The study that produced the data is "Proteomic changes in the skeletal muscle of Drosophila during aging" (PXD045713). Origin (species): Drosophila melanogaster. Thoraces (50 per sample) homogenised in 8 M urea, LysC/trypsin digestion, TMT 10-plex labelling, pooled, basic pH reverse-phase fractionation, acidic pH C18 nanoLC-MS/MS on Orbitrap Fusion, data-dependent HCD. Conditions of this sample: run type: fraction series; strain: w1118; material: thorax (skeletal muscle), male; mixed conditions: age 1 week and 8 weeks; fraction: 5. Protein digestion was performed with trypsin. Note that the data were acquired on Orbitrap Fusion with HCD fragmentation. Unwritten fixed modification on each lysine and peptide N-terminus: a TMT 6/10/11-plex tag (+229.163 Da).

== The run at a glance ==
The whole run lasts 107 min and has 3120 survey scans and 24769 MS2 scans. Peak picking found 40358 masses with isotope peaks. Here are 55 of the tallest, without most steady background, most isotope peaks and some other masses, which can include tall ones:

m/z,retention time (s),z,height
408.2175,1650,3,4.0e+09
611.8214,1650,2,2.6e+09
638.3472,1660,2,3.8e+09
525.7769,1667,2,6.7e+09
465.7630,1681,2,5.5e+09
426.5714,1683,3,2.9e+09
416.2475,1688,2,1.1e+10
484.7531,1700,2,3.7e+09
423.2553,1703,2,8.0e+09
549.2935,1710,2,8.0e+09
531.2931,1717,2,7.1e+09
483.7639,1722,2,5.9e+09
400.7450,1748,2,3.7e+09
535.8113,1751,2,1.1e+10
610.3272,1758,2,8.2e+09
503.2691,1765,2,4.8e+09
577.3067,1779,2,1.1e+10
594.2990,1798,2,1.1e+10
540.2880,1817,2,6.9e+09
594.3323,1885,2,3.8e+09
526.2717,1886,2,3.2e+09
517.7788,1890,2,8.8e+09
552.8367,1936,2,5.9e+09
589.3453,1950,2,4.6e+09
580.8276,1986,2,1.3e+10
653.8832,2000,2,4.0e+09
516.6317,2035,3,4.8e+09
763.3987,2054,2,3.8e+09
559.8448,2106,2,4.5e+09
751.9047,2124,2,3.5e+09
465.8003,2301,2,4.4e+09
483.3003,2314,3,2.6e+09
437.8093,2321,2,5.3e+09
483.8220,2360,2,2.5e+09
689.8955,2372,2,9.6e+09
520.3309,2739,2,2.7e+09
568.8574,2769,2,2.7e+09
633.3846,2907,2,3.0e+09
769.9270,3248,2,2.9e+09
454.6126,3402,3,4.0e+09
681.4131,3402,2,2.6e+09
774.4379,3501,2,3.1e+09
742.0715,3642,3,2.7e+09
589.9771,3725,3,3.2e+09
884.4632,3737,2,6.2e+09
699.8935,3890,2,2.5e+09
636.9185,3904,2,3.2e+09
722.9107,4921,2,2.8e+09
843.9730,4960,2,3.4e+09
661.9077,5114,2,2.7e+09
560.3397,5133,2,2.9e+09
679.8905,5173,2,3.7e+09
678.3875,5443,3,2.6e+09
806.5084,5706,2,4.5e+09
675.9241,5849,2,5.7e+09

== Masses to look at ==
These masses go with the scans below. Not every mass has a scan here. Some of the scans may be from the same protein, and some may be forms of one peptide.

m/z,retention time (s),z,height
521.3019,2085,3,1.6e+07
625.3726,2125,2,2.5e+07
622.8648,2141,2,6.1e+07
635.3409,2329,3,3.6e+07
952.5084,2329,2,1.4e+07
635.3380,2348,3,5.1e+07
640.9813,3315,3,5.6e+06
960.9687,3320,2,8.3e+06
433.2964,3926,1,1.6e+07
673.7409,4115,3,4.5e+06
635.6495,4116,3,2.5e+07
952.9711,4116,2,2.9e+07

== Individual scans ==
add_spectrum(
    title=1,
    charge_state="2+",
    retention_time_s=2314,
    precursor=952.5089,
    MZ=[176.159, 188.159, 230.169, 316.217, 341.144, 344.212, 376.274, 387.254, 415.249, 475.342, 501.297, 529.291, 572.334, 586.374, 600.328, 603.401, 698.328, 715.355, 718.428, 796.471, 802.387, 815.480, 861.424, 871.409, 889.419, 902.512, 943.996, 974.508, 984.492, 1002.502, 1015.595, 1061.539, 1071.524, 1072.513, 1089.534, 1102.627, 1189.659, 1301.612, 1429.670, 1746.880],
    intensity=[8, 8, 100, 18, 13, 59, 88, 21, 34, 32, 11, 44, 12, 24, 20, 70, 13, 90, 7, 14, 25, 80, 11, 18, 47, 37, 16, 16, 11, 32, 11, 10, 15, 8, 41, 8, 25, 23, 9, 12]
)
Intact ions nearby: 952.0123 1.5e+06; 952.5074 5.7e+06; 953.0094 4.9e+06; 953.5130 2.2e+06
Possible identities:
1. NANADSSLSPDQVK (prob. 99%)
Protein: Syndapin, isoform C (Synd, A0A0B4KH28)
Peaks accounted for:
m/z 230.169: cleaved tag
m/z 316.217: a1
m/z 341.144: int(PDQ)
m/z 344.212: b1
m/z 376.274: y1
m/z 387.254: a2
m/z 415.249: b2
m/z 475.342: y2
m/z 501.297: a3
m/z 529.291: b3
m/z 572.334: a4
m/z 586.374: y3-17
m/z 600.328: b4
m/z 603.401: y3
m/z 698.328: b5-17
m/z 715.355: b5
m/z 718.428: y4
m/z 802.387: b6
m/z 815.480: y5
m/z 861.424: a7
m/z 871.409: b7-18
m/z 889.419: b7
m/z 902.512: y6
m/z 943.996: p-17^2
m/z 974.508: a8
m/z 984.492: b8-18
m/z 1002.502: b8
m/z 1015.595: y7
m/z 1061.539: a9
m/z 1071.524: b9-18
m/z 1072.513: b9-17
m/z 1089.534: b9
m/z 1102.627: y8
m/z 1189.659: y9
m/z 1301.612: b11
m/z 1429.670: b12

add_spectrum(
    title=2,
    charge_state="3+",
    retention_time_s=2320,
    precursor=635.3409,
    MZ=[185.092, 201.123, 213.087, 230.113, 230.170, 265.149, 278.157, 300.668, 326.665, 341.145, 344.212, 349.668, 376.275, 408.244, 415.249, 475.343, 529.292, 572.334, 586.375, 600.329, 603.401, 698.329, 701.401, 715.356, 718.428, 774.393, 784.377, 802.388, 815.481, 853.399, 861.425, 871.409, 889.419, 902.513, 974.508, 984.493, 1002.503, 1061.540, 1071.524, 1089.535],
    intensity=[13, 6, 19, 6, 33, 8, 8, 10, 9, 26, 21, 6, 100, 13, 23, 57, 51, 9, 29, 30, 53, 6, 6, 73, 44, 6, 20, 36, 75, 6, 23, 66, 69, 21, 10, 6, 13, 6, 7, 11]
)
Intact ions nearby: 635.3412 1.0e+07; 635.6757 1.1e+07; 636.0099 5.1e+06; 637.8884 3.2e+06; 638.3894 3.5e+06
Same neutral mass as scan 1, at another charge and at about the same time. Recurring here: that scan's b8, b9, y1, y2, y3, y4, y5 and y6.
Possible identities:
1. NANADSSLSPDQVK (prob. 99%)
Protein: Syndapin, isoform C (Synd, A0A0B4KH28)
Peaks accounted for:
m/z 185.092: int(SP)
m/z 201.123: int(SL)
m/z 213.087: int(PD)
m/z 230.170: cleaved tag
m/z 341.145: int(PDQ)
m/z 344.212: b1
m/z 376.275: y1
m/z 408.244: y5^2
m/z 415.249: b2
m/z 475.343: y2
m/z 529.292: b3
m/z 572.334: a4
m/z 586.375: y3-17
m/z 600.329: b4
m/z 603.401: y3
m/z 698.329: b5-17
m/z 701.401: y4-17
m/z 715.356: b5
m/z 718.428: y4
m/z 774.393: a6
m/z 784.377: b6-18
m/z 802.388: b6
m/z 815.481: y5
m/z 861.425: a7
m/z 871.409: b7-18
m/z 889.419: b7
m/z 902.513: y6
m/z 974.508: a8
m/z 984.493: b8-18
m/z 1002.503: b8
m/z 1061.540: a9
m/z 1071.524: b9-18
m/z 1089.535: b9

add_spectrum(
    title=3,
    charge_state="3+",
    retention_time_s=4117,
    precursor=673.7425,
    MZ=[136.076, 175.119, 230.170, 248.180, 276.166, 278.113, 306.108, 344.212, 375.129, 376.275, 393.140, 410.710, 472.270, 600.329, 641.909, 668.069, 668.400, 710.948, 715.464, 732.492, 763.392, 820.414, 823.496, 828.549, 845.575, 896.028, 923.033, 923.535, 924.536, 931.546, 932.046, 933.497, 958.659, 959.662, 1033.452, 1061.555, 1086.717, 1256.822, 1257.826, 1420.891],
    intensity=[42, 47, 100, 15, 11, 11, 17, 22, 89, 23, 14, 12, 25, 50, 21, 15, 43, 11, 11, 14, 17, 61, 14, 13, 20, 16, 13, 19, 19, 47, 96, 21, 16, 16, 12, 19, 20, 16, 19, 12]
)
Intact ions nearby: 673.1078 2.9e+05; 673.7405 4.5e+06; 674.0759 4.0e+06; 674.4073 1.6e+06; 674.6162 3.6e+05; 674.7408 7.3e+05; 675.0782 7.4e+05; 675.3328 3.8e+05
Possible identities:
1. NQQYGIQIIKVTR (prob. 99%)
Protein: Protein Diedel (Diedel, Q9VAK8)
Peaks accounted for:
m/z 136.076: imm(Y)
m/z 175.119: y1
m/z 230.170: cleaved tag
m/z 276.166: y2
m/z 344.212: b1
m/z 472.270: b2
m/z 600.329: b3
m/z 668.069: p-17^3
m/z 715.464: y4-17
m/z 732.492: y4
m/z 763.392: b4
m/z 820.414: b5
m/z 828.549: y5-17
m/z 845.575: y5
m/z 933.497: b6
m/z 958.659: y6
m/z 959.662: y6 isotope
m/z 1061.555: b7
m/z 1086.717: y7
m/z 1256.822: y9
m/z 1257.826: y9 isotope

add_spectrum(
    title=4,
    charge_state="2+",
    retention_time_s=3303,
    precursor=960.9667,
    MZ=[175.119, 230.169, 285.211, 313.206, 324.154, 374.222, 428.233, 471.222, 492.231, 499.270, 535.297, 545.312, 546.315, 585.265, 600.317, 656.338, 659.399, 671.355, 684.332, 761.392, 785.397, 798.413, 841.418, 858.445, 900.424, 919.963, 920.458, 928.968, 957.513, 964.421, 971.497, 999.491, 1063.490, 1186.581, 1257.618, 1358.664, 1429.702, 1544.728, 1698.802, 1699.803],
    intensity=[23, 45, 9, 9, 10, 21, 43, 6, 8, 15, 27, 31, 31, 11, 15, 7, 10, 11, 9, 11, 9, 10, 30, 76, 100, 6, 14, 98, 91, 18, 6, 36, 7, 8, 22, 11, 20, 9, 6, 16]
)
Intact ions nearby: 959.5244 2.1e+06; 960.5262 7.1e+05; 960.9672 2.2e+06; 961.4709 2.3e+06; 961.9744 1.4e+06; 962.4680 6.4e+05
Possible identities:
1. M(+15.99)DATANDVPPEFNVR (prob. 99%)
Protein: Protein disulfide-isomerase (Q9TWZ1)
Peaks accounted for:
m/z 175.119: y1
m/z 230.169: cleaved tag
m/z 324.154: int(PPE)
m/z 428.233: b2-64
m/z 471.222: int(PPEF)
m/z 492.231: b2
m/z 499.270: b3-64
m/z 535.297: y4
m/z 585.265: int(PPEFN)
m/z 600.317: b4-64
m/z 671.355: b5-64
m/z 684.332: int(PPEFNV)
m/z 761.392: y6
m/z 785.397: b6-64
m/z 841.418: y7-17
m/z 858.445: y7
m/z 900.424: b7-64
m/z 928.968: p-64^2
m/z 957.513: y8
m/z 964.421: b7
m/z 999.491: b8-64
m/z 1063.490: b8
m/z 1186.581: y10
m/z 1358.664: y12
m/z 1429.702: y13
m/z 1544.728: y14

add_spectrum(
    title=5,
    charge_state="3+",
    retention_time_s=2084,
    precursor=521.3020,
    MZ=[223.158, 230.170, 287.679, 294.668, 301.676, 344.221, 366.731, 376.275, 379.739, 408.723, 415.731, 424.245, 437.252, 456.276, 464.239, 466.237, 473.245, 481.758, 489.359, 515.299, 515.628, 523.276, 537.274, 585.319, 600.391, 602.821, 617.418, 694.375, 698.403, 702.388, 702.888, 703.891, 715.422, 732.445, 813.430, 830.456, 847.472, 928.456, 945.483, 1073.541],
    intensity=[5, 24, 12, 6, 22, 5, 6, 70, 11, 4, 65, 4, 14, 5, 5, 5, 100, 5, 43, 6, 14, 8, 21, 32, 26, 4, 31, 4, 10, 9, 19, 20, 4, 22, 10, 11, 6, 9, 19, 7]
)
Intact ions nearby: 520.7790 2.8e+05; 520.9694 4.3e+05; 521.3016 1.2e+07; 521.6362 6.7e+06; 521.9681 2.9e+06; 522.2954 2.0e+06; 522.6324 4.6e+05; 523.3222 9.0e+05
Possible identities:
1. EQTLEDQLK (prob. 80%)
Protein: Microsomal triacylglycerol transfer protein (Mtp, Q9VIH3), if the peptide is right
Peaks accounted for:
m/z 230.170: cleaved tag
m/z 366.731: y4^2
m/z 376.275: y1
m/z 489.359: y2
m/z 515.299: p-18^3
m/z 515.628: p-17^3
m/z 600.391: y3-17
m/z 617.418: y3
m/z 715.422: y4-17
m/z 732.445: y4
m/z 813.430: b5-17
m/z 830.456: b5
m/z 928.456: b6-17
m/z 945.483: b6
m/z 1073.541: b7

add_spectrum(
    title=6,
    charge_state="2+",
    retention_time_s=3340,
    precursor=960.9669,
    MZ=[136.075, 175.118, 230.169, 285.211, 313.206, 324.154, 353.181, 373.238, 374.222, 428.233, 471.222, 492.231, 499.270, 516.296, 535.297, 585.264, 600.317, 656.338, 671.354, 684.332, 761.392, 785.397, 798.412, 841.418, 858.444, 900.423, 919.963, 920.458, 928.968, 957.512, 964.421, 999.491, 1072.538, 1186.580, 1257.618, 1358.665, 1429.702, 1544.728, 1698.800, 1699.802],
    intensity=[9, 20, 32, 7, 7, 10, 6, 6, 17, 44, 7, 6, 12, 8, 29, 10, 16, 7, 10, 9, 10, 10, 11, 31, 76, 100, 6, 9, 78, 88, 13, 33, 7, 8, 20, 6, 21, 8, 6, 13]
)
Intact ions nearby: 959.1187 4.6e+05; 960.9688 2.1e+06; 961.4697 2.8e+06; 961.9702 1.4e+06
The same precursor as scan 4. Shared peaks include scan 4's y4, y6, y7, y8, y10, y12, y13 and y14.
Possible identities:
1. M(+15.99)DATANDVPPEFNVR (prob. 99%)
Protein: Protein disulfide-isomerase (Q9TWZ1)
Peaks accounted for:
m/z 175.118: y1
m/z 230.169: cleaved tag
m/z 324.154: int(PPE)
m/z 428.233: b2-64
m/z 471.222: int(PPEF)
m/z 492.231: b2
m/z 499.270: b3-64
m/z 535.297: y4
m/z 585.264: int(PPEFN)
m/z 600.317: b4-64
m/z 671.354: b5-64
m/z 684.332: int(PPEFNV)
m/z 761.392: y6
m/z 785.397: b6-64
m/z 841.418: y7-17
m/z 858.444: y7
m/z 900.423: b7-64
m/z 928.968: p-64^2
m/z 957.512: y8
m/z 964.421: b7
m/z 999.491: b8-64
m/z 1072.538: y9
m/z 1186.580: y10
m/z 1358.665: y12
m/z 1429.702: y13
m/z 1544.728: y14

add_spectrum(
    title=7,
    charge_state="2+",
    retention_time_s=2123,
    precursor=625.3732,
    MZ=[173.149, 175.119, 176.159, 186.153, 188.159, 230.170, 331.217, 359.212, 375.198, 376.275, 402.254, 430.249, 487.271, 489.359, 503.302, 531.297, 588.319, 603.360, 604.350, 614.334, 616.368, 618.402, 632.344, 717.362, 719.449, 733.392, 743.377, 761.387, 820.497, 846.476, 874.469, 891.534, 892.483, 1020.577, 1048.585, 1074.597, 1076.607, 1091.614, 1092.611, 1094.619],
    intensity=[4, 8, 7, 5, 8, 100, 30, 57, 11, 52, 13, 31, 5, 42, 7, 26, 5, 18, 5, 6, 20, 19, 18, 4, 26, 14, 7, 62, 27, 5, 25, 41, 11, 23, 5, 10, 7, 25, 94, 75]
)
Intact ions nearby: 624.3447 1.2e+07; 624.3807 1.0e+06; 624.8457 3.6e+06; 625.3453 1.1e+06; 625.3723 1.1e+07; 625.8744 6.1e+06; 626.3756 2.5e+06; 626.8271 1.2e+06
Possible identities:
1. EATTELK (prob. 99%)
Protein: Protein disulfide-isomerase (Q9TWZ1)
Peaks accounted for:
m/z 230.170: cleaved tag
m/z 331.217: a1
m/z 359.212: b1
m/z 376.275: y1
m/z 402.254: a2
m/z 430.249: b2
m/z 489.359: y2
m/z 503.302: a3
m/z 531.297: b3
m/z 604.350: a4
m/z 614.334: b4-18
m/z 616.368: p-18^2
m/z 618.402: y3
m/z 632.344: b4
m/z 719.449: y4
m/z 733.392: a5
m/z 743.377: b5-18
m/z 761.387: b5
m/z 820.497: y5
m/z 846.476: a6
m/z 874.469: b6
m/z 891.534: y6

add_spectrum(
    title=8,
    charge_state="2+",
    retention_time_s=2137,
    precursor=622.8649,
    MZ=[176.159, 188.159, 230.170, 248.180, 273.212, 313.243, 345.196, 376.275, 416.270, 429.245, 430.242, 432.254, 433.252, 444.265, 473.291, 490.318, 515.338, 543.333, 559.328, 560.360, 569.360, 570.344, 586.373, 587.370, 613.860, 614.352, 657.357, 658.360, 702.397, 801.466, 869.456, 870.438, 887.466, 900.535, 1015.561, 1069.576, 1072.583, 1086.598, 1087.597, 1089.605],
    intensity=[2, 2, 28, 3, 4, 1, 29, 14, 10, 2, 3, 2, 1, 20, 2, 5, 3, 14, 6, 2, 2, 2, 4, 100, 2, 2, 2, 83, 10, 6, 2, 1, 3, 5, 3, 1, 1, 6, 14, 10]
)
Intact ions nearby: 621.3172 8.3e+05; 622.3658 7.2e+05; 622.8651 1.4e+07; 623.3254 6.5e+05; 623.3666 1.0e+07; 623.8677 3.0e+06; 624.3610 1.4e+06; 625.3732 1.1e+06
Possible identities:
1. DVVDPNK (prob. 99%)
Protein: RE21427p (CG32195-RA, C7LAD5)
Peaks accounted for:
m/z 230.170: cleaved tag
m/z 345.196: b1
m/z 376.275: y1
m/z 416.270: a2
m/z 444.265: b2
m/z 473.291: y2-17
m/z 490.318: y2
m/z 515.338: a3
m/z 543.333: b3
m/z 569.360: y3-18
m/z 570.344: y3-17
m/z 587.370: y3
m/z 613.860: p-18^2
m/z 614.352: p-17^2
m/z 658.360: b4
m/z 702.397: y4
m/z 801.466: y5
m/z 869.456: b6
m/z 900.535: y6

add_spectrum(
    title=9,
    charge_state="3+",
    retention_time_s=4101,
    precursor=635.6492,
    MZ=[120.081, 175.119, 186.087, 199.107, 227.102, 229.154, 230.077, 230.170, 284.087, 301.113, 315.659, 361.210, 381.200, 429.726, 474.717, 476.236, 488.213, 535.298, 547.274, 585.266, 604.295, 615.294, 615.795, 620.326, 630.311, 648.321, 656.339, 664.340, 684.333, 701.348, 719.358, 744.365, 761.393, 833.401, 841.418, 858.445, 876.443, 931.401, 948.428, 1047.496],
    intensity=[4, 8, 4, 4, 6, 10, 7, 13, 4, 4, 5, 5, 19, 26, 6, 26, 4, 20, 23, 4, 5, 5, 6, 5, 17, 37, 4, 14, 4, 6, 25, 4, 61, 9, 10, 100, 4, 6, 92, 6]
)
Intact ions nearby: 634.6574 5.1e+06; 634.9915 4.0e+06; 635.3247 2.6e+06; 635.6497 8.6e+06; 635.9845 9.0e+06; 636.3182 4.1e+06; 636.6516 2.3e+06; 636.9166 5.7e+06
Relative to scan 4, this peptide measures about 15.99 Da lighter. The peaks in common include scan 4's y1, y4, y6 and y7. Moved by the same mass: that scan's b2 to 476.236, b7 to 948.428, b8 to 1047.496.
Possible identities:
1. MDATANDVPPEFNVR (prob. 99%)
Protein: Protein disulfide-isomerase (Q9TWZ1)
Peaks accounted for:
m/z 120.081: imm(F)
m/z 175.119: y1
m/z 186.087: int(AN)
m/z 199.107: int(PE-28)
m/z 227.102: int(PE)
m/z 230.077: int(ND)
m/z 230.170: cleaved tag
m/z 301.113: int(AND)
m/z 361.210: b1
m/z 381.200: y6^2
m/z 429.726: y7^2
m/z 476.236: b2
m/z 488.213: int(PEFN)
m/z 535.298: y4
m/z 547.274: b3
m/z 585.266: int(PPEFN)
m/z 620.326: a4
m/z 630.311: b4-18
m/z 648.321: b4
m/z 664.340: y5
m/z 684.333: int(PPEFNV)
m/z 701.348: b5-18
m/z 719.358: b5
m/z 744.365: y6-17
m/z 761.393: y6
m/z 833.401: b6
m/z 841.418: y7-17
m/z 858.445: y7
m/z 931.401: b7-17
m/z 948.428: b7
m/z 1047.496: b8

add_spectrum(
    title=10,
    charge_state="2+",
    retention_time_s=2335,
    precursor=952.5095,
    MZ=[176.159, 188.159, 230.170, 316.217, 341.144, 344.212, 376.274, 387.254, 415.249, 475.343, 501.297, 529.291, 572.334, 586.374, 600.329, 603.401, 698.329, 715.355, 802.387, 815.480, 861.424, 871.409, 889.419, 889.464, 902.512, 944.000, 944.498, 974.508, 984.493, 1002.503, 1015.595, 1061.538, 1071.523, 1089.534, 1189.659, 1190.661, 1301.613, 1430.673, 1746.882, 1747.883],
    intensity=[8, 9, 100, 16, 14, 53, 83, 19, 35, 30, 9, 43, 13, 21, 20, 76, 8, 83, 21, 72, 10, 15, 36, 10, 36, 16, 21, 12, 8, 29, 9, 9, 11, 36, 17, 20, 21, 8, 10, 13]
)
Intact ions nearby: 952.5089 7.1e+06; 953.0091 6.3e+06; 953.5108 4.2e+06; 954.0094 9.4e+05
Same precursor as scan 1 and at about the same time. The peaks in common include that scan's b11, y1, y2, y3, y5, y6, y7 and y9.
Possible identities:
1. NANADSSLSPDQVK (prob. 99%)
Protein: Syndapin, isoform C (Synd, A0A0B4KH28)
Peaks accounted for:
m/z 230.170: cleaved tag
m/z 316.217: a1
m/z 341.144: int(PDQ)
m/z 344.212: b1
m/z 376.274: y1
m/z 387.254: a2
m/z 415.249: b2
m/z 475.343: y2
m/z 501.297: a3
m/z 529.291: b3
m/z 572.334: a4
m/z 586.374: y3-17
m/z 600.329: b4
m/z 603.401: y3
m/z 698.329: b5-17
m/z 715.355: b5
m/z 802.387: b6
m/z 815.480: y5
m/z 861.424: a7
m/z 871.409: b7-18
m/z 889.419: b7
m/z 902.512: y6
m/z 944.000: p-17^2
m/z 944.498: p-17^2 isotope
m/z 974.508: a8
m/z 984.493: b8-18
m/z 1002.503: b8
m/z 1015.595: y7
m/z 1061.538: a9
m/z 1071.523: b9-18
m/z 1089.534: b9
m/z 1189.659: y9
m/z 1190.661: y9 isotope
m/z 1301.613: b11

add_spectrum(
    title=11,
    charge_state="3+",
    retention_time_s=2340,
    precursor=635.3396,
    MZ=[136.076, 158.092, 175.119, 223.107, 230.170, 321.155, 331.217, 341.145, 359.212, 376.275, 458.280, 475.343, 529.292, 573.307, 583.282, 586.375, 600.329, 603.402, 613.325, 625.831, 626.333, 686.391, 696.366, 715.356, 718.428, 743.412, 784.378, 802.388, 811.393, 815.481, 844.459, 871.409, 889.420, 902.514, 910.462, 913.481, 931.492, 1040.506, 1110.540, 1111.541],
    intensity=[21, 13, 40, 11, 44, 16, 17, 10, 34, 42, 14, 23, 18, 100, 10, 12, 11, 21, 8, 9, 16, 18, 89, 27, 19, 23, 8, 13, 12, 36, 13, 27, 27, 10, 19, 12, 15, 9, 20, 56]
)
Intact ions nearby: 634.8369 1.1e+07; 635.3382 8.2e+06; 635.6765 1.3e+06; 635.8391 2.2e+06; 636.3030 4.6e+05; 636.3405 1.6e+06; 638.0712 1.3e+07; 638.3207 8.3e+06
Same precursor as scan 2 and at about the same time. Recurring here: that scan's b6, b7, y1, y2, y3, y4, y5 and y6.
Possible identities:
1. NANADSSLSPDQVK (prob. 99%)
Protein: Syndapin, isoform C (Synd, A0A0B4KH28)
Peaks accounted for:
m/z 230.170: cleaved tag
m/z 341.145: int(PDQ)
m/z 376.275: y1
m/z 475.343: y2
m/z 529.292: b3
m/z 586.375: y3-17
m/z 600.329: b4
m/z 603.402: y3
m/z 715.356: b5
m/z 718.428: y4
m/z 784.378: b6-18
m/z 802.388: b6
m/z 815.481: y5
m/z 871.409: b7-18
m/z 889.420: b7
m/z 902.514: y6
Likely interfering peptide: EVDIGTSYR (2+, m/z 634.84): y1 175.119, b2 458.280, b3 573.307, y5 583.282, b4 686.391, y6 696.366, b5 743.412, y7 811.393, b6 844.459, y8 910.462, b7 931.492

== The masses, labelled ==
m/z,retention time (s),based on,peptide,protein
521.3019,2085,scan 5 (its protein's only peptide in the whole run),EQTLEDQLK (uncertain),"Mtp, if the peptide is right (rests on one peptide)"
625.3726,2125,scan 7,EATTELK,Protein disulfide-isomerase (Q9TWZ1)
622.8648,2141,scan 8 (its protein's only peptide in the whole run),DVVDPNK,RE21427p (C7LAD5) (rests on one peptide)
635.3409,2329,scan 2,NANADSSLSPDQVK,Synd
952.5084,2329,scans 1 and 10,NANADSSLSPDQVK,Synd
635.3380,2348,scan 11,NANADSSLSPDQVK,Synd
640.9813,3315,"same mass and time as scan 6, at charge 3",M(+15.99)DATANDVPPEFNVR,Protein disulfide-isomerase (Q9TWZ1)
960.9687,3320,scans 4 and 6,M(+15.99)DATANDVPPEFNVR,Protein disulfide-isomerase (Q9TWZ1)
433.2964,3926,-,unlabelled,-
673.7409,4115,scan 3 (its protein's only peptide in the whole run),NQQYGIQIIKVTR,Diedel (rests on one peptide)
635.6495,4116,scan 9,MDATANDVPPEFNVR,Protein disulfide-isomerase (Q9TWZ1)
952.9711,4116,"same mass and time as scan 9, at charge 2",MDATANDVPPEFNVR,Protein disulfide-isomerase (Q9TWZ1)

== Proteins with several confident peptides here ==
- Scans 4, 6, 7 and 9: 2 peptides of Protein disulfide-isomerase (Q9TWZ1). These scans cover residues 421-435 and 470-476 of its 489 residues.